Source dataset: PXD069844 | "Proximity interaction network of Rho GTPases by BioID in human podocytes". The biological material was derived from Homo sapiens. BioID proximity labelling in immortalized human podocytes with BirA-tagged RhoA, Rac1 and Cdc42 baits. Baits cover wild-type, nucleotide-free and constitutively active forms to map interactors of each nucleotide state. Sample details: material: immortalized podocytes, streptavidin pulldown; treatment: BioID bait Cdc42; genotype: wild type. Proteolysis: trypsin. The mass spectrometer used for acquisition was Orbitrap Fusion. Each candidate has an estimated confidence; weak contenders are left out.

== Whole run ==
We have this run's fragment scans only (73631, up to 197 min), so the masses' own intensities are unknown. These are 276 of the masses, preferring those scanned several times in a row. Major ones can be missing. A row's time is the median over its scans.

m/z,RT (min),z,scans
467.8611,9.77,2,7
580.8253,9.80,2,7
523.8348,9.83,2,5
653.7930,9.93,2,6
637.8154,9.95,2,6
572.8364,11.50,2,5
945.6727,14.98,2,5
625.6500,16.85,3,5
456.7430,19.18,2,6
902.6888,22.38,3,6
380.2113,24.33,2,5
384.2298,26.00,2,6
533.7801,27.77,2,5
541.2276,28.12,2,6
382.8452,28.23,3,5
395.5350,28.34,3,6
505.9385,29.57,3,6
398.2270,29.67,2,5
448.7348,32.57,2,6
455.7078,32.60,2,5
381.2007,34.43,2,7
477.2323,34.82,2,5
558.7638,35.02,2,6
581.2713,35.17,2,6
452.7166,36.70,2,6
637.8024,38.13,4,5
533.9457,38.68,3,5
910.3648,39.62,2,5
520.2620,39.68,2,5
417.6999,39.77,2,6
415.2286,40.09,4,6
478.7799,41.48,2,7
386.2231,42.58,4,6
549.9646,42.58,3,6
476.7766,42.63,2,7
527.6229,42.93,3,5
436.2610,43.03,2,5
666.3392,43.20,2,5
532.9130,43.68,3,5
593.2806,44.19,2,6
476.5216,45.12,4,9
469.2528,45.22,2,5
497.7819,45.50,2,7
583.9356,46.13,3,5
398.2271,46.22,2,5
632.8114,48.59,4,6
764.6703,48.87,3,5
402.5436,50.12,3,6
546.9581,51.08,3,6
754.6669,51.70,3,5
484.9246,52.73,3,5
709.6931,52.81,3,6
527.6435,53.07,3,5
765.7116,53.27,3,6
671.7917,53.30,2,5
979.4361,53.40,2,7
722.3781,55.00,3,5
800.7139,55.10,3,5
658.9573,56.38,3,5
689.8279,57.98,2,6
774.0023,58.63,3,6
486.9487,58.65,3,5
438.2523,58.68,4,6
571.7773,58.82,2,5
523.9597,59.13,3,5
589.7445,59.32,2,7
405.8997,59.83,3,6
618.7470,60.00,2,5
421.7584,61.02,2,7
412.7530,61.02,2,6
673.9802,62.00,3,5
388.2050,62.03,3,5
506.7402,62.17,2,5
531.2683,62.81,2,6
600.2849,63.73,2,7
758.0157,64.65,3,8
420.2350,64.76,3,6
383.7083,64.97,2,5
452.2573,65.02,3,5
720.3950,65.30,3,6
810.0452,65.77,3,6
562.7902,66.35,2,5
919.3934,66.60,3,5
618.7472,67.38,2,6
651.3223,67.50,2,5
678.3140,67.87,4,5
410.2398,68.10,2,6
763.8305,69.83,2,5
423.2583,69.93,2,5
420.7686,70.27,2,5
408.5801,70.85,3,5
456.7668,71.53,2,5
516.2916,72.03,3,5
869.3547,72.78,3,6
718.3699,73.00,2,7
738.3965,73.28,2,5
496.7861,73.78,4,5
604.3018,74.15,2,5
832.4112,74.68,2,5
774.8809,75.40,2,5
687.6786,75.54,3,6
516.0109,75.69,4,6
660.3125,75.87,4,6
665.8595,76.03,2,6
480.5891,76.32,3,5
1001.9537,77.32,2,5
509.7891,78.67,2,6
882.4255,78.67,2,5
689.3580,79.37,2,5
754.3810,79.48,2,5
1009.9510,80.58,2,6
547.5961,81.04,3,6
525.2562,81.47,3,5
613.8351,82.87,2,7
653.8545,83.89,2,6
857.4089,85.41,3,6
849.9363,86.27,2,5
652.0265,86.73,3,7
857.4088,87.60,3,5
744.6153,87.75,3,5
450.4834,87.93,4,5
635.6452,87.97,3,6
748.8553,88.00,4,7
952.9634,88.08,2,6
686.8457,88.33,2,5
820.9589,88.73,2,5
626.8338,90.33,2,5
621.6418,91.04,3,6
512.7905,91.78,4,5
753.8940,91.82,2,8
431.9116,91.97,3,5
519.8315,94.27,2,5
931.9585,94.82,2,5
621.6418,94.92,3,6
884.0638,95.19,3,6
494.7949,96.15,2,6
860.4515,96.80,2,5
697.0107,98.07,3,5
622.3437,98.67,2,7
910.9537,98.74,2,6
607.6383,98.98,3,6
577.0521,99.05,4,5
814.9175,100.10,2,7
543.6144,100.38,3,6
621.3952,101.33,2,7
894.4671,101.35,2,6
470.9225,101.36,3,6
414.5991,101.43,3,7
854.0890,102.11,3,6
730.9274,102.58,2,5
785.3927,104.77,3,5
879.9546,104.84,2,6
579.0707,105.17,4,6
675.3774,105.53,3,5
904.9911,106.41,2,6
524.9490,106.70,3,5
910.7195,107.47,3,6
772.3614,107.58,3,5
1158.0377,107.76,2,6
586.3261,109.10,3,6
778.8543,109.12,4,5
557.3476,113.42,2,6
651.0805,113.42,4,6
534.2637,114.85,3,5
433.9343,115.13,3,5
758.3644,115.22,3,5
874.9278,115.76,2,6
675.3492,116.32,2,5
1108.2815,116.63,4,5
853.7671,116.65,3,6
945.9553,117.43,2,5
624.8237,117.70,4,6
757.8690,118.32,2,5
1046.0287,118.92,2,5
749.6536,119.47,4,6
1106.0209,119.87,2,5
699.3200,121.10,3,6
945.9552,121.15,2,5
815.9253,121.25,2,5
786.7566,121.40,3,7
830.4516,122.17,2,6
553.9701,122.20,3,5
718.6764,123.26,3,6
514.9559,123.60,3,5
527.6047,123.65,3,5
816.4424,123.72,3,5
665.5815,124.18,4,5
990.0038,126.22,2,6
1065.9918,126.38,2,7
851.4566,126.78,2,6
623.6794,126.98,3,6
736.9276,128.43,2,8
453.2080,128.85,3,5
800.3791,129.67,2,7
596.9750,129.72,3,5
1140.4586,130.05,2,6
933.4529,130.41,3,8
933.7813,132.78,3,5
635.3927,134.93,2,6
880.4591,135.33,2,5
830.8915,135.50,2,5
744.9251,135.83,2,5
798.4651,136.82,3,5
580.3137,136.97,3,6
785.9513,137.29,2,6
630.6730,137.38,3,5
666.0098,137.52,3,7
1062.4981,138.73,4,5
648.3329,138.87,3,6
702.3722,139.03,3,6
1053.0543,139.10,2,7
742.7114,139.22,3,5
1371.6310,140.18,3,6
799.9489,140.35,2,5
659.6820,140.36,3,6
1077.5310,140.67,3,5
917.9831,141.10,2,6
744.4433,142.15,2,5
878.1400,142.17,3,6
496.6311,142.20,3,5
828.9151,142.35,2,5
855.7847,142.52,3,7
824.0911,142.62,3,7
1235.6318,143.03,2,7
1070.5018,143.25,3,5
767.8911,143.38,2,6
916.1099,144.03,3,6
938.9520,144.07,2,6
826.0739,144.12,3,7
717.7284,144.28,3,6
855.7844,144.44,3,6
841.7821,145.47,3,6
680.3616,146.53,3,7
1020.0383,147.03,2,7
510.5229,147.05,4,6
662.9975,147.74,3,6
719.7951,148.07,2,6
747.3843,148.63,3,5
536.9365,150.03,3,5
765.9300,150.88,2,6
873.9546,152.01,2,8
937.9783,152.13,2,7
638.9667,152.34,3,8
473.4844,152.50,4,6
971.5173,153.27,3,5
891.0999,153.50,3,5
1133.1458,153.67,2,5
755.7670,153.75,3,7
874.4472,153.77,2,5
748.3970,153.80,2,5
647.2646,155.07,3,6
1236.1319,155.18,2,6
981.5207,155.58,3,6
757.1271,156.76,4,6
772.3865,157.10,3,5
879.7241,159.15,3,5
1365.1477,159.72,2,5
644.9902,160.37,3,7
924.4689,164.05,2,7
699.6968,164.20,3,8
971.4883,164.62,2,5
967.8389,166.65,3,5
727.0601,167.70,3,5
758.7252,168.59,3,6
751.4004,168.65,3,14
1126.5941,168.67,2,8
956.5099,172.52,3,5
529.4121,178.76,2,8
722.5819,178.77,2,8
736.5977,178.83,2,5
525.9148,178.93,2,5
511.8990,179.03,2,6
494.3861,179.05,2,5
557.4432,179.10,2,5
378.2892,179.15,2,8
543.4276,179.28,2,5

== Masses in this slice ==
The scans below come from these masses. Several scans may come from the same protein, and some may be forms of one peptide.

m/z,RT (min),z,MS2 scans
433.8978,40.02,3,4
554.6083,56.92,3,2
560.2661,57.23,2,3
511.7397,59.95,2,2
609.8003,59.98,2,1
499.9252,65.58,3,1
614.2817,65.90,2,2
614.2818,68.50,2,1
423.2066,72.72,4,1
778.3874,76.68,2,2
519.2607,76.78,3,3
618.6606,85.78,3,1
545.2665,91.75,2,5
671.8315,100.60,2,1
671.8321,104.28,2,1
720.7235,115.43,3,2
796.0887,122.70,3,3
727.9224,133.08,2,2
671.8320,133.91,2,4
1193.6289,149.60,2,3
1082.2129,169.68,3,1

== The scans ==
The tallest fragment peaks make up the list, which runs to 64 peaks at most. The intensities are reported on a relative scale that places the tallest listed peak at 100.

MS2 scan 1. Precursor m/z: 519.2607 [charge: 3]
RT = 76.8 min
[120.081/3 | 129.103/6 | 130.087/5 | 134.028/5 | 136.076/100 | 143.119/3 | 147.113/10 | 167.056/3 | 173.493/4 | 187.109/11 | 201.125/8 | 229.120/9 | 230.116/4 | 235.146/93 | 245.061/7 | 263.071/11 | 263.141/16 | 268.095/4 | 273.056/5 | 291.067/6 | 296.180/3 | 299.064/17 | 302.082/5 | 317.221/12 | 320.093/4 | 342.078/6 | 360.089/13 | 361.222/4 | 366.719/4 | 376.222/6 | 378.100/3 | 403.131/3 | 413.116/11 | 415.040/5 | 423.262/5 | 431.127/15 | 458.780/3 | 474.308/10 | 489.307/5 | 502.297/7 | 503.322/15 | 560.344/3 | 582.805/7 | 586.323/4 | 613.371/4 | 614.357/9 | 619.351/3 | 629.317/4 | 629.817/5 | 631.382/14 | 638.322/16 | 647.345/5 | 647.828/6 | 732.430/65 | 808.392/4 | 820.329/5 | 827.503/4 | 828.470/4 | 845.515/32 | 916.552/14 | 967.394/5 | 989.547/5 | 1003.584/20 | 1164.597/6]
Interpreted peaks: 147.11 y1 | 317.22 y3 | 503.32 y4 | 631.38 y5 | 732.43 y6 | 366.72 y6^2 | 845.52 y7 | 423.26 y7^2 | 916.55 y8 | 458.78 y8^2 | 1003.58 y9 | 502.30 y9^2 | 1164.60 y10 | 582.81 y10^2 | 263.14 b2 | 129.10 y1-18 | 130.09 y1-17 | 614.36 y5-17 | 827.50 y7-18 | 638.32 y11-18^2 | 235.15 a2 | 201.13 internal-VE-28 | 229.12 internal-VE | 230.12 internal-TQ | 263.07 internal-EC[Carboxymethyl]-28 | 273.06 internal-EC[Carboxymethyl]-18 | 291.07 internal-EC[Carboxymethyl] | 302.08 internal-C[Carboxymethyl]SA-18 | 320.09 internal-C[Carboxymethyl]SA | 360.09 internal-EC[Carboxymethyl]S-18 | 378.10 internal-EC[Carboxymethyl]S | 136.08 immonium Y
First choice: YVEC[Carboxymethyl]SALTQK[Carboxymethyl]GLK
Match confidence: moderate, 75%
Alternative assignments: something else [very weak, 25%]
Protein: Cell division control protein 42 homolog (CDC42, P60953) (or a close relative), if the peptide is right

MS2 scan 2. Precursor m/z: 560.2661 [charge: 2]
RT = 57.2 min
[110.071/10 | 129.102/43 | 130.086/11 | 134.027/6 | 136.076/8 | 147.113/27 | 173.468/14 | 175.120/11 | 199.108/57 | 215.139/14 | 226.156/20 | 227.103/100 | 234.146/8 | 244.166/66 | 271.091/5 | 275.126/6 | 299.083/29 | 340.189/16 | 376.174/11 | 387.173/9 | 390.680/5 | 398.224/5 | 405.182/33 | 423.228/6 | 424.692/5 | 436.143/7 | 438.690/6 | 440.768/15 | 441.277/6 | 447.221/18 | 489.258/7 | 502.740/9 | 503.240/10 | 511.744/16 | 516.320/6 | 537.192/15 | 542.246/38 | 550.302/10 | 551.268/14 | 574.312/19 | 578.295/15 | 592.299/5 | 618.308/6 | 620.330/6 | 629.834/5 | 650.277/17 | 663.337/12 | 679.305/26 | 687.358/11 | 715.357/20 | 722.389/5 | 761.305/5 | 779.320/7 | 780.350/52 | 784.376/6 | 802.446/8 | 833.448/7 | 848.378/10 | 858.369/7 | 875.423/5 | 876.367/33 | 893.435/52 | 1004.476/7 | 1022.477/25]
Interpreted peaks: 147.11 y1 | 244.17 y2 | 405.18 y3 | 542.25 y4 | 679.31 y5 | 780.35 y6 | 390.68 y6^2 | 893.44 y7 | 447.22 y7^2 | 1022.48 y8 | 511.74 y8^2 | 227.10 b2 | 340.19 b3 | 578.30 b5 | 715.36 b6 | 876.37 b7 | 438.69 b7^2 | 129.10 y1-18 | 130.09 y1-17 | 226.16 y2-18 | 387.17 y3-18 | 875.42 y7-18 | 1004.48 y8-18 | 502.74 y8-18^2 | 423.23 b4-18 | 858.37 b7-18 | 199.11 a2 | 550.30 a5 | 687.36 a6 | 848.38 a7 | 551.27 p-18^2 | 215.14 internal-IT | 275.13 internal-HH | 299.08 internal-HC[Carboxymethyl] | 376.17 internal-THH | 436.14 internal-HHC[Carboxymethyl] | 489.26 internal-ITHH | 537.19 internal-THHC[Carboxymethyl] | 110.07 immonium H | 503.24 y8-18^2 13C
First choice: PEITHHC[Carboxymethyl]PK
Match confidence: very strong, 99%
Protein: Cell division control protein 42 homolog (CDC42, P60953)

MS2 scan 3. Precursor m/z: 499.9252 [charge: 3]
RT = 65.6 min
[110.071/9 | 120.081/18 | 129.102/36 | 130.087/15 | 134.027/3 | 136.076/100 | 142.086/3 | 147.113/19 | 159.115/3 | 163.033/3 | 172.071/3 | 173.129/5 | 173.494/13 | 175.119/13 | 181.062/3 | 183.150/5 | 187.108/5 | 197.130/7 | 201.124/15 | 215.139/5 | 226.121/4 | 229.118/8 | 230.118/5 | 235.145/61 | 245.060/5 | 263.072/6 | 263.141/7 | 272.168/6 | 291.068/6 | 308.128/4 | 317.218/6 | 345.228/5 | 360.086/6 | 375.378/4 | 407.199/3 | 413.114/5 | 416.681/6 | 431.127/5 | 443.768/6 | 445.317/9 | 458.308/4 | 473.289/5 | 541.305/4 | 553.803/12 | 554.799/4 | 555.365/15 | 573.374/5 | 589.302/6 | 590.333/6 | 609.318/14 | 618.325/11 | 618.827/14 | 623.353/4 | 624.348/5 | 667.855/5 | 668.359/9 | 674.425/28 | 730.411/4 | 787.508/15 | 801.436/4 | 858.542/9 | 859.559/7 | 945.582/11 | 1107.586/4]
Interpreted peaks: 147.11 y1 | 317.22 y3 | 159.12 y3^2 | 445.32 y4 | 573.37 y5 | 674.43 y6 | 787.51 y7 | 858.54 y8 | 945.58 y9 | 473.29 y9^2 | 553.80 y10^2 | 618.33 y11^2 | 667.86 y12^2 | 263.14 b2 | 129.10 y1-18 | 130.09 y1-17 | 609.32 y11-18^2 | 235.15 a2 | 197.13 internal-LT-18 | 201.12 internal-VE-28 | 215.14 internal-LT | 229.12 internal-VE | 263.07 internal-EC[Carboxymethyl]-28 | 291.07 internal-EC[Carboxymethyl] | 136.08 immonium Y | 618.83 y11^2 13C | 668.36 y12^2 13C
First choice: YVEC[Carboxymethyl]SALTQKGLK
Match confidence: very strong, 99%
Protein: Cell division control protein 42 homolog (CDC42, P60953) (or a close relative)

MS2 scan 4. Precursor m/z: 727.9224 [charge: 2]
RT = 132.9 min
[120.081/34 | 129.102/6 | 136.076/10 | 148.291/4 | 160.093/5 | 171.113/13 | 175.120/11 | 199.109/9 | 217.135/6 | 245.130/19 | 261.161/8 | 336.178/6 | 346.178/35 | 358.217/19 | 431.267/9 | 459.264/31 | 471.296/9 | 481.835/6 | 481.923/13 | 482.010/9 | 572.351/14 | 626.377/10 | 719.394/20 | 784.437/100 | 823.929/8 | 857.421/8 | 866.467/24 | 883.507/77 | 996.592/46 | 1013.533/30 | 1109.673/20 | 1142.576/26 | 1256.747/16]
Interpreted peaks: 175.12 y1 | 784.44 y7 | 883.51 y8 | 996.59 y9 | 1109.67 y10 | 1256.75 y11 | 199.11 b2 | 346.18 b3 | 459.26 b4 | 572.35 b5 | 171.11 a2 | 431.27 a4 | 217.14 internal-PF-28 | 245.13 internal-PF | 261.16 internal-FL | 358.22 internal-PFL | 120.08 immonium F
First choice: TPFLLVGTQID[Dehydrated]LR
Match confidence: moderate, 75%
Alternative assignments: TPFLLVGT[Dehydrated]QIDLR [very weak, 10%]; something else [very weak, 15%]
Same sequence; the site is what is uncertain.
Protein: Cell division control protein 42 homolog (CDC42, P60953)

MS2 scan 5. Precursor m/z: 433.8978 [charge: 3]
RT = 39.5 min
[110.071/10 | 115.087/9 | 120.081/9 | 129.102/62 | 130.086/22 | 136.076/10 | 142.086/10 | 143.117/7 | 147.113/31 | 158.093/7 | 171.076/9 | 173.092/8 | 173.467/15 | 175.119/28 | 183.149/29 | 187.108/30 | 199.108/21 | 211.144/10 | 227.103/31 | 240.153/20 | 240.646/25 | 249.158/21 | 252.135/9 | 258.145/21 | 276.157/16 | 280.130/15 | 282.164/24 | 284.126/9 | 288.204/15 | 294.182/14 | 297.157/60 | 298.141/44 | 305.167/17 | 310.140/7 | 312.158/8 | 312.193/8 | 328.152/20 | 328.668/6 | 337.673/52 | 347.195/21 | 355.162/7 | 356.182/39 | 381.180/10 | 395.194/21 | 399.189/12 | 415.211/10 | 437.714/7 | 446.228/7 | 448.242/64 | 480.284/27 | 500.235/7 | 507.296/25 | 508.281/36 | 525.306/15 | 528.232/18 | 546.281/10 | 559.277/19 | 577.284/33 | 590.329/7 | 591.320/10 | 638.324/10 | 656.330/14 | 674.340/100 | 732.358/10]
Interpreted peaks: 147.11 y1 | 276.16 y2 | 347.20 y3 | 448.24 y4 | 577.28 y5 | 674.34 y6 | 337.67 y6^2 | 525.31 b4 | 129.10 y1-18 | 130.09 y1-17 | 258.15 y2-18 | 559.28 y5-18 | 656.33 y6-18 | 328.67 y6-18^2 | 297.16 b2-18 | 298.14 b2-17 | 395.19 b3-17 | 507.30 b4-18 | 508.28 b4-17 | 305.17 b5-17^2 | 173.09 internal-TA | 183.15 internal-PI-28 | 199.11 internal-TP | 211.14 internal-PI | 227.10 internal-PE | 294.18 internal-PIT-18 | 310.14 internal-TPE-18 | 312.19 internal-PIT | 328.15 internal-TPE | 399.19 internal-PETA | 528.23 internal-PETAE
First choice: QK[Carboxymethyl]PITPETAEK
Match confidence: moderate, 75%
Alternative assignments: something else [very weak, 25%]
Protein: Cell division control protein 42 homolog (CDC42, P60953), if the peptide is right

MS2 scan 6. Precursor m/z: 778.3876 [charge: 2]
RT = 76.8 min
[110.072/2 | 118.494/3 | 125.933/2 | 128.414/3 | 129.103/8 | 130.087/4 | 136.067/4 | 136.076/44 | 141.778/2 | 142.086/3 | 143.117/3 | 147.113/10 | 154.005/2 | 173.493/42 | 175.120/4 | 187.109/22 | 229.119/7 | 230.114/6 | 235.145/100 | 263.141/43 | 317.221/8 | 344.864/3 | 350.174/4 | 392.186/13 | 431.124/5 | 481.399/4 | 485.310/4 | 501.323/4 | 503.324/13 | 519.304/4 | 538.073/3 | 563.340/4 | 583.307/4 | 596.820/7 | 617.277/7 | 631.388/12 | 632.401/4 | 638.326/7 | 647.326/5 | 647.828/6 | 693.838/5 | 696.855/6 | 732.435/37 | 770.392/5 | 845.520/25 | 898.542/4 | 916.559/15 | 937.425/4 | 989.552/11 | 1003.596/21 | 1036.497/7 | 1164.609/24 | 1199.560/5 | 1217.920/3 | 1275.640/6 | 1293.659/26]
Relative to scan 3, this peptide measures about 58.01 Da heavier. Shared peaks include that scan's b2, y1 and y3. Shifted by that mass: that scan's y4 to 503.32, y5 to 631.39, y6 to 732.44, y7 to 845.52, y8 to 916.56.
Interpreted peaks: 147.11 y1 | 317.22 y3 | 503.32 y4 | 631.39 y5 | 732.44 y6 | 845.52 y7 | 916.56 y8 | 1003.60 y9 | 1164.61 y10 | 1293.66 y11 | 647.33 y11^2 | 696.86 y12^2 | 263.14 b2 | 392.19 b3 | 129.10 y1-18 | 130.09 y1-17 | 898.54 y8-18 | 1275.64 y11-18 | 638.33 y11-18^2 | 235.15 a2 | 229.12 internal-VE | 230.11 internal-TQ | 136.08 immonium Y | 647.83 y11^2 13C
First choice: YVEC[Carboxymethyl]SALTQK[Carboxymethyl]GLK
Match confidence: moderate, 75%
Alternative assignments: something else [very weak, 25%]
Protein: Cell division control protein 42 homolog (CDC42, P60953) (or a close relative), if the peptide is right

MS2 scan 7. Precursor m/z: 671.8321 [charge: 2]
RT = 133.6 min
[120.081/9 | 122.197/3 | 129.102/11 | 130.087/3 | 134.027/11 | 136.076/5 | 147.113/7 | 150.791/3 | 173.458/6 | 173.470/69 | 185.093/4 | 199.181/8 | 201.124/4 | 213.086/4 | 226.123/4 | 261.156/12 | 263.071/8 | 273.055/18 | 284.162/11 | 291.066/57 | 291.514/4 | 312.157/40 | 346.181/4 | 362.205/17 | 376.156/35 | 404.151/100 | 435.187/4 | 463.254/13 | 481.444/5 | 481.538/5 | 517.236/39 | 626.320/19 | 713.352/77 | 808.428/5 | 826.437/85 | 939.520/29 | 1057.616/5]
Interpreted peaks: 147.11 y1 | 261.16 y2 | 362.21 y3 | 463.25 y4 | 626.32 y5 | 713.35 y6 | 826.44 y7 | 939.52 y8 | 291.07 b2 | 404.15 b3 | 517.24 b4 | 129.10 y1-18 | 130.09 y1-17 | 808.43 y7-18 | 273.06 b2-18 | 263.07 a2 | 376.16 a3 | 201.12 internal-IS | 136.08 immonium Y
First choice: [Formyl]-TC[Carboxymethyl]LLISYTTNK
Match confidence: strong, 90%
Protein: Cell division control protein 42 homolog (CDC42, P60953)

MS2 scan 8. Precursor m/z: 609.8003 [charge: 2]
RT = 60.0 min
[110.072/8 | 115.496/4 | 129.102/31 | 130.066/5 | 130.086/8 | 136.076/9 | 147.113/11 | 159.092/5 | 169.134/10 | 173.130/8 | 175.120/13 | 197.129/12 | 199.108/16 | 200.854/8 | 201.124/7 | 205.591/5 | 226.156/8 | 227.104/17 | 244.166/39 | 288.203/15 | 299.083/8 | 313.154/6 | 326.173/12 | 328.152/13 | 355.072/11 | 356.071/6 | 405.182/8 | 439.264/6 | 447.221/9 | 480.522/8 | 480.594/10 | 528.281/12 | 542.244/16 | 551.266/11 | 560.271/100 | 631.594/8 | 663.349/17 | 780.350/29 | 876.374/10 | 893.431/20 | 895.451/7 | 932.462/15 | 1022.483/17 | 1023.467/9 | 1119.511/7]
Against scan 2, the neutral mass is about 99.07 Da heavier. The peaks in common include scan 2's y1, y2, y3, y4, y6, y7, y7^2 and y8. Shifted by that mass: scan 2's b2 to 326.17 (b3 here).
Interpreted peaks: 147.11 y1 | 244.17 y2 | 405.18 y3 | 542.24 y4 | 780.35 y6 | 893.43 y7 | 447.22 y7^2 | 1022.48 y8 | 560.27 y9^2 | 197.13 b2 | 326.17 b3 | 129.10 y1-18 | 130.09 y1-17 | 226.16 y2-18 | 551.27 y9-18^2 | 169.13 a2 | 199.11 internal-PE-28 | 227.10 internal-PE | 299.08 internal-HC[Carboxymethyl] | 110.07 immonium H
First choice: VPEITHHC[Carboxymethyl]PK
Match confidence: very strong, 99%
Protein: Cell division control protein 42 homolog (CDC42, P60953)

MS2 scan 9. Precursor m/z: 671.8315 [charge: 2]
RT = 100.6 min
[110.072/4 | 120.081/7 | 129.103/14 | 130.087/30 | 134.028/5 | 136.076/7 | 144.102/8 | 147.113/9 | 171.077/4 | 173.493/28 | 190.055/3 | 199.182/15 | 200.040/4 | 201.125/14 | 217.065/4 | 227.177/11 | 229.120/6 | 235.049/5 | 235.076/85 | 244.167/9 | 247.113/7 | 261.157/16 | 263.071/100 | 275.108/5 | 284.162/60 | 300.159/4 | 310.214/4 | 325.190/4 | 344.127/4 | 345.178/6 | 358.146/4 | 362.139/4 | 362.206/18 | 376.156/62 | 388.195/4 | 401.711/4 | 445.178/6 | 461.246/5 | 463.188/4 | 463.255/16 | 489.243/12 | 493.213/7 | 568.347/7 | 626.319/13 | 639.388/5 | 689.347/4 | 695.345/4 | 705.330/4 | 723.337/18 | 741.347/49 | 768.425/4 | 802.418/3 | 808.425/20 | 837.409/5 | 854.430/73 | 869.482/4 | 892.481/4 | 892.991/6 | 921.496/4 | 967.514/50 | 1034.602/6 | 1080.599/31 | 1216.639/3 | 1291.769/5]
Same precursor as scan 7, but 33 min earlier. A modification may sit on another residue here, which would move the fragments between the two sites. Recurring here: that scan's y1, y2, y3, y4 and y5.
Interpreted peaks: 147.11 y1 | 261.16 y2 | 362.21 y3 | 463.26 y4 | 626.32 y5 | 741.35 y6 | 854.43 y7 | 967.51 y8 | 1080.60 y9 | 263.07 b2 | 376.16 b3 | 489.24 b4 | 129.10 y1-18 | 130.09 y1-17 | 345.18 y3-17 | 723.34 y6-18 | 837.41 y7-17 | 358.15 b3-18 | 235.08 a2 | 461.25 a4 | 199.18 internal-LL-28 | 201.13 internal-IS[Formyl]-28 | 227.18 internal-LL | 229.12 internal-IS[Formyl] | 247.11 internal-C[Carboxymethyl]L-28 | 275.11 internal-C[Carboxymethyl]L | 388.20 internal-C[Carboxymethyl]LL | 136.08 immonium Y
First choice: TC[Carboxymethyl]LLIS[Formyl]YTTNK
Match confidence: strong, 90%
Protein: Cell division control protein 42 homolog (CDC42, P60953)

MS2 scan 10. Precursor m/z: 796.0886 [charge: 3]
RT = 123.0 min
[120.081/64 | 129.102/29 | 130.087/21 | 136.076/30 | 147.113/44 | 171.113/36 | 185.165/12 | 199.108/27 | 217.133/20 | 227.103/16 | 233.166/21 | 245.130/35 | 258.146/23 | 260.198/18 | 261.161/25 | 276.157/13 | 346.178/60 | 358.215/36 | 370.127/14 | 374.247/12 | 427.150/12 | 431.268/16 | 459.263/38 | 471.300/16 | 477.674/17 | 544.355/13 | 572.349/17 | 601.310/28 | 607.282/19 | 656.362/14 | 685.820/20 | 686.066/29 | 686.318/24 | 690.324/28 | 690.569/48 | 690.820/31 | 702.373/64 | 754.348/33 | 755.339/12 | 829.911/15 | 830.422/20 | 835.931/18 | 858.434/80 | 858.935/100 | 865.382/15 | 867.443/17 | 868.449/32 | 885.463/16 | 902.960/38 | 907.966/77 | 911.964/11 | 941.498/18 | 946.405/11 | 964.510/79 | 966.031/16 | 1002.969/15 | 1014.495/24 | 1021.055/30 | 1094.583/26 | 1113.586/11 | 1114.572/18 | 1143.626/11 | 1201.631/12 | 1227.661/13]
Interpreted peaks: 147.11 y1 | 276.16 y2 | 702.37 y6 | 601.31 y10^2 | 829.91 y14^2 | 858.43 y15^2 | 907.97 y16^2 | 964.51 y17^2 | 1021.06 y18^2 | 1094.58 y19^2 | 199.11 b2 | 346.18 b3 | 459.26 b4 | 572.35 b5 | 129.10 y1-18 | 130.09 y1-17 | 258.15 y2-18 | 171.11 a2 | 431.27 a4 | 544.36 a5 | 217.13 internal-PF-28 | 233.17 internal-FL-28 | 245.13 internal-PF | 261.16 internal-FL | 358.22 internal-PFL | 374.25 internal-FLL | 471.30 internal-PFLL | 120.08 immonium F | 858.94 y15^2 13C
First choice: TPFLLVGTQIDLRDDPS[Formyl]TIEK
Match confidence: weak, 60%
Alternative assignments: TPFLLVGTQIDLRDDPST[Formyl]IEK [very weak, 25%]; something else [very weak, 15%]
Same sequence; the site is what is uncertain.
Protein: Cell division control protein 42 homolog (CDC42, P60953)

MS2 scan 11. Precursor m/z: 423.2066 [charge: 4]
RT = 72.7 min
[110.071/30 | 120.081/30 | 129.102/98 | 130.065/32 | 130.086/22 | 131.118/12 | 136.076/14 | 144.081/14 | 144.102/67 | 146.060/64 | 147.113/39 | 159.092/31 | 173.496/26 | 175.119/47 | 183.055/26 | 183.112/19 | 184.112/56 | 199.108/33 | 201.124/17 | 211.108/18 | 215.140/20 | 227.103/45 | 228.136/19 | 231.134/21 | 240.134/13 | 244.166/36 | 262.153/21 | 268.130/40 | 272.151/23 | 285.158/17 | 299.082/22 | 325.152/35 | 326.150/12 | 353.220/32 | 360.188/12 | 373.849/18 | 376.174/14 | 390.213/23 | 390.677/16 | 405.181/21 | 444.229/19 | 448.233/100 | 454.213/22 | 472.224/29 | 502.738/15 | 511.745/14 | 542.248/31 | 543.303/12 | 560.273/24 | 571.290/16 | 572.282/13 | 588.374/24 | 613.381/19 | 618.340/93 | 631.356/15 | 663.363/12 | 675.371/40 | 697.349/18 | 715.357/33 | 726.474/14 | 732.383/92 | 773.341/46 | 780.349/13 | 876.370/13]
Against scan 8, this peptide measures about 471.21 Da heavier. The peaks in common include scan 8's y1, y2, y3, y4, y6 and y9^2.
Interpreted peaks: 147.11 y1 | 244.17 y2 | 405.18 y3 | 542.25 y4 | 227.10 y5^3 | 780.35 y6 | 390.68 y6^2 | 511.75 y8^2 | 560.27 y9^2 | 373.85 y9^3 | 472.22 b3 | 571.29 b4 | 129.10 y1-18 | 130.09 y1-17 | 502.74 y8-18^2 | 268.13 b2-18 | 454.21 b3-18 | 444.23 a3 | 376.17 internal-THH | 715.36 internal-PEITHH | 110.07 immonium H | 159.09 immonium W
First choice: [Formyl]-EKWVPEITHHC[Carboxymethyl]PK
Match confidence: strong, 85%
Alternative assignments: something else [very weak, 15%]
Protein: Cell division control protein 42 homolog (CDC42, P60953)

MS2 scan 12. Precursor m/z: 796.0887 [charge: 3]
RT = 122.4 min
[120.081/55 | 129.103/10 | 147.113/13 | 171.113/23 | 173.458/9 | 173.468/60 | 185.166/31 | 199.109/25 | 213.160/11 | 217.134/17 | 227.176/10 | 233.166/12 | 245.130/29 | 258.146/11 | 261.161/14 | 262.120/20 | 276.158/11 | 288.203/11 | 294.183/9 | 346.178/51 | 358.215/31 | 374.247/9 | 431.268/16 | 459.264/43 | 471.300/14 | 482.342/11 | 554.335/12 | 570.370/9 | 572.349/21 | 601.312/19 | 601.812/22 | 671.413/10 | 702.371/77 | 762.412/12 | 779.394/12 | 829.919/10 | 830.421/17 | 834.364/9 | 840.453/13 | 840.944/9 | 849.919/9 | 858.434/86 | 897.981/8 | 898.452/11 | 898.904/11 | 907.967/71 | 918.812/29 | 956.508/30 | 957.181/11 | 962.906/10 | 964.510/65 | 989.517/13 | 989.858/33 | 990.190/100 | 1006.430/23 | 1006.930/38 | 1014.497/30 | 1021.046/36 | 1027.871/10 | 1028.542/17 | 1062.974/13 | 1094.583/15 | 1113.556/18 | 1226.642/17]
Interpreted peaks: 147.11 y1 | 276.16 y2 | 702.37 y6 | 601.31 y10^2 | 779.39 y13^2 | 829.92 y14^2 | 858.43 y15^2 | 907.97 y16^2 | 964.51 y17^2 | 1021.05 y18^2 | 1094.58 y19^2 | 762.41 y20^3 | 199.11 b2 | 346.18 b3 | 459.26 b4 | 572.35 b5 | 671.41 b6 | 129.10 y1-18 | 258.15 y2-18 | 849.92 y15-17^2 | 554.34 b5-18 | 171.11 a2 | 431.27 a4 | 185.17 internal-LV-28 | 213.16 internal-LV | 217.13 internal-PF-28 | 227.18 internal-LL | 233.17 internal-FL-28 | 245.13 internal-PF | 261.16 internal-FL | 358.22 internal-PFL | 374.25 internal-FLL | 471.30 internal-PFLL | 570.37 internal-PFLLV | 120.08 immonium F | 601.81 y10^2 13C | 830.42 y14^2 13C
First choice: TPFLLVGTQIDLRDDPS[Formyl]TIEK
Match confidence: weak, 60%
Alternative assignments: TPFLLVGTQIDLRDDPST[Formyl]IEK [very weak, 25%]; something else [very weak, 15%]
Same sequence; the site is what is uncertain.
Protein: Cell division control protein 42 homolog (CDC42, P60953)

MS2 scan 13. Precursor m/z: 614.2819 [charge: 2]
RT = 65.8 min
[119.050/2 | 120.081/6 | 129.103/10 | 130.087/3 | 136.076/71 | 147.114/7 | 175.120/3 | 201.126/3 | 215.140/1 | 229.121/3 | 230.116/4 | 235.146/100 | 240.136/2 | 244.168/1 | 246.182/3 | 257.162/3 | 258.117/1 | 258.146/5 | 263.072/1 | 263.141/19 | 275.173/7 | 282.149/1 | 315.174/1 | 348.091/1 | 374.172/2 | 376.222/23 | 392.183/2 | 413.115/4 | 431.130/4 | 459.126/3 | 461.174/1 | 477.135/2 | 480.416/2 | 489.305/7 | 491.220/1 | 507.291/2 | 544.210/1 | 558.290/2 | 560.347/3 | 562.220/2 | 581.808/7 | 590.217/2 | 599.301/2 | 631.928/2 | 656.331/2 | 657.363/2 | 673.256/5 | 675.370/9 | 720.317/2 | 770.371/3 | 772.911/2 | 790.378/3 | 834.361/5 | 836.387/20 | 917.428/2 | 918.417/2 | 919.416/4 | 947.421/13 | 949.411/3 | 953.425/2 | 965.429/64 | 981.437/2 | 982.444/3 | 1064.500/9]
Relative to scan 3, the neutral mass is about 270.20 Da lighter. The peaks in common include scan 3's b2 and y1. Moved by the same mass: scan 3's y9 to 675.37 (y6 here).
Interpreted peaks: 147.11 y1 | 275.17 y2 | 376.22 y3 | 489.31 y4 | 560.35 y5 | 675.37 y6 | 836.39 y7 | 965.43 y8 | 1064.50 y9 | 263.14 b2 | 392.18 b3 | 129.10 y1-18 | 130.09 y1-17 | 257.16 y2-18 | 258.15 y2-17 | 657.36 y6-18 | 947.42 y8-18 | 374.17 b3-18 | 235.15 a2 | 201.13 internal-VE-28 | 215.14 internal-LT | 229.12 internal-VE | 230.12 internal-TQ | 461.17 internal-C[Carboxymethyl]S[Formyl]AL | 477.14 internal-EC[Carboxymethyl]S[Formyl]A | 136.08 immonium Y
First choice: YVEC[Carboxymethyl]S[Formyl]ALTQK
Match confidence: strong, 90%
Protein: Cell division control protein 42 homolog (CDC42, P60953) (or a close relative)

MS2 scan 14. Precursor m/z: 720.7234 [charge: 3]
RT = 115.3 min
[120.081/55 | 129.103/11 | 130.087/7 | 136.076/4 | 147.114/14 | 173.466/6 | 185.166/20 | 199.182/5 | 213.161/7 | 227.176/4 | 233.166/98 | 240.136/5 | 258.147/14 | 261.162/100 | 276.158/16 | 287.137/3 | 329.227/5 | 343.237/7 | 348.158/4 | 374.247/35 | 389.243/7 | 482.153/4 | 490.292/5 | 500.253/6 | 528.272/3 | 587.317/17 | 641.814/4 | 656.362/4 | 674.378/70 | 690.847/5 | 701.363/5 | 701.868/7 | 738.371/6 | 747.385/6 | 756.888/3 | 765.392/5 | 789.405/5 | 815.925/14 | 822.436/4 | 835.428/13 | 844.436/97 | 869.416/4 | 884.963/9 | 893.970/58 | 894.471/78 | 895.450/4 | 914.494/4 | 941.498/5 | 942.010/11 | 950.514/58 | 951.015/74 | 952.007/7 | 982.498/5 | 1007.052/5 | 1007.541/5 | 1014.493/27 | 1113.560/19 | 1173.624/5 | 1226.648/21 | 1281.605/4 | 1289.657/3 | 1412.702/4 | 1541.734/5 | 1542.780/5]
Interpreted peaks: 147.11 y1 | 276.16 y2 | 389.24 y3 | 490.29 y4 | 674.38 y6 | 789.41 y7 | 1173.62 y10 | 587.32 y10^2 | 815.93 y14^2 | 844.44 y15^2 | 893.97 y16^2 | 950.51 y17^2 | 1007.05 y18^2 | 261.16 b2 | 374.25 b3 | 1007.54 b18^2 | 129.10 y1-18 | 130.09 y1-17 | 258.15 y2-18 | 656.36 y6-18 | 756.89 y13-17^2 | 835.43 y15-18^2 | 884.96 y16-18^2 | 233.17 a2 | 185.17 internal-LV-28 | 199.18 internal-LL-28 | 213.16 internal-LV | 227.18 internal-LL | 287.14 internal-GTQ | 500.25 internal-DLRD | 528.27 internal-PSTIE | 120.08 immonium F | 894.47 y16^2 13C | 951.02 y17^2 13C
First choice: FLLVGTQIDLRDDPSTIEK
Match confidence: very strong, 99%
Protein: Cell division control protein 42 homolog (CDC42, P60953)

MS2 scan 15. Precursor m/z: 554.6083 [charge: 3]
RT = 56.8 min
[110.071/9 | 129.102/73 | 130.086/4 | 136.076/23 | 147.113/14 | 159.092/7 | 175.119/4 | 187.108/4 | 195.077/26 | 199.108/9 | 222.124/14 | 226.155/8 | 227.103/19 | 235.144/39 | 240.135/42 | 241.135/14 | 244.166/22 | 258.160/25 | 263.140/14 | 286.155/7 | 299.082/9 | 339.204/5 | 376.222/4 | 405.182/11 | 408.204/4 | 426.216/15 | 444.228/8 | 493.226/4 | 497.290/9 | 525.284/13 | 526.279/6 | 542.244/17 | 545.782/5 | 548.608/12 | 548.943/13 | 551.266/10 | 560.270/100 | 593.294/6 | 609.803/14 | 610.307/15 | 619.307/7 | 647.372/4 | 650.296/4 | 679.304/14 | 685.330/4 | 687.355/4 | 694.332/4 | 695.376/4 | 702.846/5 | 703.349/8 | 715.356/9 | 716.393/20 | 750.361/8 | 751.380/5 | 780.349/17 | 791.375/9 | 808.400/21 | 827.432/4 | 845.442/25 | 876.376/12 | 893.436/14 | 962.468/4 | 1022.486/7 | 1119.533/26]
Relative to scan 11, this peptide measures about 27.99 Da lighter. Recurring here: that scan's y1, y2, y3, y4, y6 and y9^2. Shifted by that mass: that scan's b3 to 444.23.
Interpreted peaks: 147.11 y1 | 244.17 y2 | 405.18 y3 | 542.24 y4 | 679.30 y5 | 780.35 y6 | 893.44 y7 | 1022.49 y8 | 1119.53 y9 | 560.27 y9^2 | 609.80 y10^2 | 702.85 y11^2 | 444.23 b3 | 129.10 y1-18 | 130.09 y1-17 | 226.16 y2-18 | 551.27 y9-18^2 | 694.33 y11-17^2 | 240.14 b2-18 | 426.22 b3-18 | 525.28 b4-18 | 751.38 b6-18 | 548.61 p-18^3 | 548.94 p-17^3 | 199.11 internal-PE-28 | 227.10 internal-PE | 258.16 internal-WV-28 | 286.16 internal-WV | 299.08 internal-HC[Carboxymethyl] | 715.36 internal-PEITHH | 110.07 immonium H | 159.09 immonium W | 610.31 y10^2 13C | 703.35 y11^2 13C
First choice: EKWVPEITHHC[Carboxymethyl]PK
Match confidence: very strong, 99%
Protein: Cell division control protein 42 homolog (CDC42, P60953)

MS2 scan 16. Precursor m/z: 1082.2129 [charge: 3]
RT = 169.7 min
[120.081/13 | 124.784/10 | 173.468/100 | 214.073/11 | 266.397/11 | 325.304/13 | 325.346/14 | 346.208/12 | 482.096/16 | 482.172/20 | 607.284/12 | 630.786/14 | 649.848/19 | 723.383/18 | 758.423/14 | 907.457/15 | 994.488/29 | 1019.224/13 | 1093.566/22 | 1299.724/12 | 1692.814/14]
Interpreted peaks: 907.46 y8 | 994.49 y9 | 1093.57 y10 | 758.42 b6 | 649.85 b11^2 | 723.38 b12^2 | 120.08 immonium F
First choice: [Formyl]-LRPLSYPQTDVFLVC[Carboxymethyl]FSVVSPSSFENVK
Match confidence: very weak, 30%
Alternative assignments: something else [moderate, 70%]
Protein: Cell division control protein 42 homolog (CDC42, P60953), if the peptide is right

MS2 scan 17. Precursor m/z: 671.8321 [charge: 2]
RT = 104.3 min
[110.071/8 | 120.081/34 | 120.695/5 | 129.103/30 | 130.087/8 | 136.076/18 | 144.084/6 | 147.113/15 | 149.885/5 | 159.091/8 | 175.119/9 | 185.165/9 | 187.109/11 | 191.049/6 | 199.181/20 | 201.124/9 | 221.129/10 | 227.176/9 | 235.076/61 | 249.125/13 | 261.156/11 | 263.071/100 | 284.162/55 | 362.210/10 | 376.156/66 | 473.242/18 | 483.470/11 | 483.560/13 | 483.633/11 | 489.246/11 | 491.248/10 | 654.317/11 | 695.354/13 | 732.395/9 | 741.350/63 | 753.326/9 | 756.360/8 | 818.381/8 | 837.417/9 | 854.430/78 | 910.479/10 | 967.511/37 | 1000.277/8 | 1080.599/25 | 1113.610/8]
Same precursor as scan 7, but 29 min earlier. A modification may sit on another residue here, which would move the fragments between the two sites. The peaks in common include scan 7's y1, y2 and y3.
Interpreted peaks: 147.11 y1 | 261.16 y2 | 362.21 y3 | 491.25 y4 | 654.32 y5 | 741.35 y6 | 854.43 y7 | 967.51 y8 | 1080.60 y9 | 263.07 b2 | 376.16 b3 | 489.25 b4 | 129.10 y1-18 | 130.09 y1-17 | 473.24 y4-18 | 837.42 y7-17 | 235.08 a2 | 199.18 internal-LL-28 | 201.12 internal-IS | 227.18 internal-LL | 136.08 immonium Y
First choice: TC[Carboxymethyl]LLISYT[Formyl]TNK
Match confidence: moderate, 70%
Alternative assignments: TC[Carboxymethyl]LLISYTT[Formyl]NK [very weak, 15%]
Same sequence; the site is what is uncertain.
Protein: Cell division control protein 42 homolog (CDC42, P60953)

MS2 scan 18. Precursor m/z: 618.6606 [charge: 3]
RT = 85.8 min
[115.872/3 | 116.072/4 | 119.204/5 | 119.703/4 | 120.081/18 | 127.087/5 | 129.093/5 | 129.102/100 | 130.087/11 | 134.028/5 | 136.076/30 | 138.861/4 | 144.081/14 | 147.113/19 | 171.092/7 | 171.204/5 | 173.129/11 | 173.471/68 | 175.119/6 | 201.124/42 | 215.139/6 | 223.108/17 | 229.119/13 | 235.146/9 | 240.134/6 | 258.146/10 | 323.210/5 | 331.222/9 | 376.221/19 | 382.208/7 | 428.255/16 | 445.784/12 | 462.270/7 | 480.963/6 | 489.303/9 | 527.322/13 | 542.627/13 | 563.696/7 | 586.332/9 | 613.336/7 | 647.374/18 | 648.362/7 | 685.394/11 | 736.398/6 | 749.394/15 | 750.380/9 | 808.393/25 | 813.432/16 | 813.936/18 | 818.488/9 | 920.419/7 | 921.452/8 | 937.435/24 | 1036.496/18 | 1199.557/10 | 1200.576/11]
Relative to scan 13, the neutral mass is about 626.41 Da heavier. The peaks in common include that scan's y1, y3 and y4.
Interpreted peaks: 147.11 y1 | 376.22 y3 | 489.30 y4 | 647.37 y6 | 808.39 y7 | 937.44 y8 | 1036.50 y9 | 1199.56 y10 | 749.39 y13^2 | 813.43 y14^2 | 542.63 y14^3 | 229.12 b2 | 428.26 b4 | 527.32 b5 | 818.49 b7 | 129.10 y1-18 | 130.09 y1-17 | 258.15 y2-17 | 920.42 y8-17 | 201.12 a2 | 215.14 internal-LT | 462.27 internal-AVKY | 136.08 immonium Y | 813.94 y14^2 13C
First choice: DLKAVKYVEC[Carboxymethyl]SALTQK
Match confidence: very strong, 99%
Protein: Cell division control protein 42 homolog (CDC42, P60953)

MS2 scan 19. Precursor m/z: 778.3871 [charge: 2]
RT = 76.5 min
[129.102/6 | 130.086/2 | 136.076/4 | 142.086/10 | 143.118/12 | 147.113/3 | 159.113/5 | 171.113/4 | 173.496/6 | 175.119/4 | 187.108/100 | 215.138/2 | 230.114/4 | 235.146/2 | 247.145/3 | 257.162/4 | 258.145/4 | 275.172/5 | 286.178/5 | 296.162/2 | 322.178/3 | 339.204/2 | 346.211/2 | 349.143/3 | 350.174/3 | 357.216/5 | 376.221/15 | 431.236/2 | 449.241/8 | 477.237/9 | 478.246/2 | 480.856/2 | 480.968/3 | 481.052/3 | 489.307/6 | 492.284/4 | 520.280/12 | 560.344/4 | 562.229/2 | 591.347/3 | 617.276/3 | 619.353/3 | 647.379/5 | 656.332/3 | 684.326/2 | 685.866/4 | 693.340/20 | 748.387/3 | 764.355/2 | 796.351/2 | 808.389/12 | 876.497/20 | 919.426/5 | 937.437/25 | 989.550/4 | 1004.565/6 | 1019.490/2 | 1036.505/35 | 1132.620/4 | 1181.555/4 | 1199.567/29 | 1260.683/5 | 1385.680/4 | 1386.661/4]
Against scan 18, this peptide measures about 298.20 Da lighter. Recurring here: that scan's y1, y3, y4, y6, y7, y8, y9 and y10. Shifted by that mass: scan 18's b7 to 520.28 (b4 here).
Interpreted peaks: 147.11 y1 | 275.17 y2 | 376.22 y3 | 489.31 y4 | 560.34 y5 | 647.38 y6 | 808.39 y7 | 937.44 y8 | 1036.51 y9 | 1199.57 y10 | 1385.68 y11 | 693.34 y11^2 | 171.11 b2 | 357.22 b3 | 520.28 b4 | 619.35 b5 | 748.39 b6 | 129.10 y1-18 | 130.09 y1-17 | 257.16 y2-18 | 258.15 y2-17 | 919.43 y8-18 | 1019.49 y9-17 | 1181.56 y10-18 | 684.33 y11-18^2 | 339.20 b3-18 | 143.12 a2 | 492.28 a4 | 215.14 internal-LT | 230.11 internal-TQ | 286.18 internal-VK[Carboxymethyl] | 322.18 internal-K[Carboxymethyl]Y-28 | 350.17 internal-K[Carboxymethyl]Y | 449.24 internal-VK[Carboxymethyl]Y | 136.08 immonium Y
First choice: AVK[Carboxymethyl]YVEC[Carboxymethyl]SALTQK
Match confidence: moderate, 75%
Alternative assignments: something else [very weak, 25%]
Protein: Cell division control protein 42 homolog (CDC42, P60953), if the peptide is right

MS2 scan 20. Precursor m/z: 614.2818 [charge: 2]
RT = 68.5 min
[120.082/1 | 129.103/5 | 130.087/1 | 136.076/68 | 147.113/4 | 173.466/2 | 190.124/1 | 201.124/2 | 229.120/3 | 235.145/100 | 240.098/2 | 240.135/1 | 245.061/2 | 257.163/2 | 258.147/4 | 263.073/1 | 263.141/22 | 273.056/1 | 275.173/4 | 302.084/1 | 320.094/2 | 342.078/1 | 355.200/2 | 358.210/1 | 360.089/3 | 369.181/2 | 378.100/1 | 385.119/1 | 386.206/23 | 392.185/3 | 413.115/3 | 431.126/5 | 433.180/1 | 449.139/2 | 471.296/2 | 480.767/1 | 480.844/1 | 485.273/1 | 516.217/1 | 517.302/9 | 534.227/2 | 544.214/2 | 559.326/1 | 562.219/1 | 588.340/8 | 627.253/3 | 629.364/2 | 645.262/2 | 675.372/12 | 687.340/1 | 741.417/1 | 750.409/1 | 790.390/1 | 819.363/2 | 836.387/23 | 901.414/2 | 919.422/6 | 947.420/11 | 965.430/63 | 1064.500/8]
The same precursor as scan 13, but 3 min later. A modification may sit on another residue here, which would move the fragments between the two sites. Recurring here: scan 13's b2, b3, y1, y2, y6, y7, y8 and y9.
Interpreted peaks: 147.11 y1 | 275.17 y2 | 517.30 y4 | 588.34 y5 | 675.37 y6 | 836.39 y7 | 965.43 y8 | 1064.50 y9 | 263.14 b2 | 392.19 b3 | 129.10 y1-18 | 130.09 y1-17 | 257.16 y2-18 | 258.15 y2-17 | 386.21 y3-18 | 819.36 y7-17 | 947.42 y8-18 | 235.15 a2 | 201.12 internal-VE-28 | 229.12 internal-VE | 302.08 internal-C[Carboxymethyl]SA-18 | 320.09 internal-C[Carboxymethyl]SA | 360.09 internal-EC[Carboxymethyl]S-18 | 378.10 internal-EC[Carboxymethyl]S | 433.18 internal-C[Carboxymethyl]SAL | 449.14 internal-EC[Carboxymethyl]SA | 136.08 immonium Y
First choice: YVEC[Carboxymethyl]SALT[Formyl]QK
Match confidence: strong, 85%
Alternative assignments: something else [very weak, 15%]
Protein: Cell division control protein 42 homolog (CDC42, P60953) (or a close relative)

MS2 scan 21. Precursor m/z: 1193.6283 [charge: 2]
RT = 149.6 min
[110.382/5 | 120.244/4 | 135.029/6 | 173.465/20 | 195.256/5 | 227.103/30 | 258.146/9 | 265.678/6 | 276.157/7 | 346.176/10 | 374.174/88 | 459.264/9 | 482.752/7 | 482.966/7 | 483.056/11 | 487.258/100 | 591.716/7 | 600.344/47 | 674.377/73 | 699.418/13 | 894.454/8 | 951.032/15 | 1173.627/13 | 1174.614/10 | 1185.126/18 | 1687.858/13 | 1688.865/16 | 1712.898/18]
Interpreted peaks: 276.16 y2 | 674.38 y6 | 1173.63 y10 | 1687.86 y15 | 227.10 b2 | 374.17 b3 | 487.26 b4 | 600.34 b5 | 699.42 b6 | 1712.90 b15 | 258.15 y2-18 | 346.18 a3 | 459.26 a4 | 1185.13 p-17^2 | 1688.87 y15 13C
First choice: [Formyl]-TPFLLVGTQIDLRDDPSTIEK
Match confidence: weak, 40%
Alternative assignments: something else [weak, 60%]
Protein: Cell division control protein 42 homolog (CDC42, P60953), if the peptide is right

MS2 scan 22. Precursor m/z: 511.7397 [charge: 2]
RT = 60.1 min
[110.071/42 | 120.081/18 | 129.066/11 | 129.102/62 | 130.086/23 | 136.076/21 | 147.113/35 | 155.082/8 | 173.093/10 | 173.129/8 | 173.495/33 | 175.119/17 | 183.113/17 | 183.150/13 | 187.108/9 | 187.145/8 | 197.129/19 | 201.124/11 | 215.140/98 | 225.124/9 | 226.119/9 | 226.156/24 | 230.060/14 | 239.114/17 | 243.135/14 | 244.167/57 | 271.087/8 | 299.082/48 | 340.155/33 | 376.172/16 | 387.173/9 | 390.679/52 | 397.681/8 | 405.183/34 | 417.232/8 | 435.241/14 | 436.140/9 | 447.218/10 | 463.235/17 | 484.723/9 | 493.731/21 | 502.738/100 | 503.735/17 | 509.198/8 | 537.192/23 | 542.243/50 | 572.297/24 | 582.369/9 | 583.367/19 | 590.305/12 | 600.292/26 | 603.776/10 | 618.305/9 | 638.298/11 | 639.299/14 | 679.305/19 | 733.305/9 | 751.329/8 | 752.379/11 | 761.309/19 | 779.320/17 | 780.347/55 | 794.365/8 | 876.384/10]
Relative to scan 2, the neutral mass is about 97.05 Da lighter. Recurring here: that scan's y1, y2, y3, y4, y5, y6, y6^2 and y7^2. Moved by the same mass: scan 2's b3 to 243.14 (b2 here), b6 to 618.31 (b5 here), b7 to 779.32 (b6 here).
Interpreted peaks: 147.11 y1 | 244.17 y2 | 405.18 y3 | 542.24 y4 | 679.31 y5 | 340.16 y5^2 | 780.35 y6 | 390.68 y6^2 | 447.22 y7^2 | 243.14 b2 | 618.31 b5 | 779.32 b6 | 876.38 b7 | 129.10 y1-18 | 130.09 y1-17 | 226.16 y2-18 | 387.17 y3-18 | 225.12 b2-18 | 463.24 b4-18 | 600.29 b5-18 | 761.31 b6-18 | 215.14 a2 | 590.31 a5 | 751.33 a6 | 502.74 p-18^2 | 239.11 internal-TH | 271.09 internal-HC[Carboxymethyl]-28 | 299.08 internal-HC[Carboxymethyl] | 376.17 internal-THH | 436.14 internal-HHC[Carboxymethyl] | 537.19 internal-THHC[Carboxymethyl] | 110.07 immonium H
First choice: EITHHC[Carboxymethyl]PK
Match confidence: very strong, 99%
Protein: Cell division control protein 42 homolog (CDC42, P60953)

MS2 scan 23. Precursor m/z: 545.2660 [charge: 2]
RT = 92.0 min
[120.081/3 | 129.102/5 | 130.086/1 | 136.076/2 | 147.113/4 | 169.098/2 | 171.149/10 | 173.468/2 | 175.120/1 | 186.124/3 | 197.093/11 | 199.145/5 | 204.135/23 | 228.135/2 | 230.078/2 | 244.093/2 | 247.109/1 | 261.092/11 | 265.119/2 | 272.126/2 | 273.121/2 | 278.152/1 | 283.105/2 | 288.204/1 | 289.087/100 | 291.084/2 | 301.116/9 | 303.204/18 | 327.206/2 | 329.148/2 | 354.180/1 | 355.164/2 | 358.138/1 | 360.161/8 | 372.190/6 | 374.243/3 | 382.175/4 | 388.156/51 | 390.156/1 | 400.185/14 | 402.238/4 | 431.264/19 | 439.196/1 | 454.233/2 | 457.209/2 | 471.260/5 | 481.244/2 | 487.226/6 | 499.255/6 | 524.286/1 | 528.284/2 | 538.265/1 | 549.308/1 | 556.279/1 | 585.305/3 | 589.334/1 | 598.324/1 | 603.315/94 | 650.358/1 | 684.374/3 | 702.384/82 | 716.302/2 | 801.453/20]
Interpreted peaks: 147.11 y1 | 204.14 y2 | 303.20 y3 | 374.24 y4 | 431.26 y5 | 603.32 y7 | 702.38 y8 | 801.45 y9 | 289.09 b2 | 388.16 b3 | 487.23 b4 | 716.30 b7 | 129.10 y1-18 | 130.09 y1-17 | 186.12 y2-18 | 528.28 y6-18 | 585.31 y7-18 | 684.37 y8-18 | 261.09 a2 | 360.16 a3 | 171.15 internal-VV-28 | 199.15 internal-VV | 228.14 internal-GAV | 230.08 internal-GDG | 244.09 internal-DGA | 272.13 internal-VGD | 301.12 internal-GDGA | 329.15 internal-VGDG
First choice: [Formyl]-C[Carboxymethyl]VVVGDGAVGK
Match confidence: strong, 90%
Protein: Cell division control protein 42 homolog (CDC42, P60953) (or a close relative)

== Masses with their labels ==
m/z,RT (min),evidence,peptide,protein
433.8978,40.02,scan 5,QK[Carboxymethyl]PITPETAEK (uncertain),"CDC42, if the peptide is right"
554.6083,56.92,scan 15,EKWVPEITHHC[Carboxymethyl]PK,CDC42
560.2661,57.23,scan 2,PEITHHC[Carboxymethyl]PK,CDC42
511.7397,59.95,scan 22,EITHHC[Carboxymethyl]PK,CDC42
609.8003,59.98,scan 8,VPEITHHC[Carboxymethyl]PK,CDC42
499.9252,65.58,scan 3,YVEC[Carboxymethyl]SALTQKGLK,CDC42 (or a close relative)
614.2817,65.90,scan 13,YVEC[Carboxymethyl]S[Formyl]ALTQK,CDC42 (or a close relative)
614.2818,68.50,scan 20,YVEC[Carboxymethyl]SALT[Formyl]QK,CDC42 (or a close relative)
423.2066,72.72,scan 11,[Formyl]-EKWVPEITHHC[Carboxymethyl]PK,CDC42
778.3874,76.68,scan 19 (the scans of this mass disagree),AVK[Carboxymethyl]YVEC[Carboxymethyl]SALTQK (uncertain),"CDC42, if the peptide is right"
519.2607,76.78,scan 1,YVEC[Carboxymethyl]SALTQK[Carboxymethyl]GLK (uncertain),"CDC42 (or a close relative), if the peptide is right"
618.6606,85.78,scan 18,DLKAVKYVEC[Carboxymethyl]SALTQK,CDC42
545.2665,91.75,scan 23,[Formyl]-C[Carboxymethyl]VVVGDGAVGK,CDC42 (or a close relative)
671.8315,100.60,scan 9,TC[Carboxymethyl]LLIS[Formyl]YTTNK,CDC42
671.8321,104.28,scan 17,TC[Carboxymethyl]LLISYT[Formyl]TNK (site uncertain),CDC42
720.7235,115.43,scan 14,FLLVGTQIDLRDDPSTIEK,CDC42
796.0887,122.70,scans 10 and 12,TPFLLVGTQIDLRDDPS[Formyl]TIEK (site uncertain),CDC42
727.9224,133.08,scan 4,TPFLLVGTQID[Dehydrated]LR (site uncertain),CDC42
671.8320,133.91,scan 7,[Formyl]-TC[Carboxymethyl]LLISYTTNK,CDC42
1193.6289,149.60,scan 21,[Formyl]-TPFLLVGTQIDLRDDPSTIEK (only a guess),"CDC42, if the peptide is right"
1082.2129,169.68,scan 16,[Formyl]-LRPLSYPQTDVFLVC[Carboxymethyl]FSVVSPSSFENVK (only a guess),"CDC42, if the peptide is right"

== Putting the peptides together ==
- Scans 2, 3, 4, 7, 8, 9, 10, 11, 12, 13, 14, 15, 17, 18, 20, 22 and 23: 12 peptides of Cell division control protein 42 homolog (CDC42, P60953). These scans cover residues 6-27, 95-128 and 148-166 of its 191 residues. 3 of the peptides could also come from a close relative. Scans 1, 5, 6, 16, 19 and 21 may belong here too.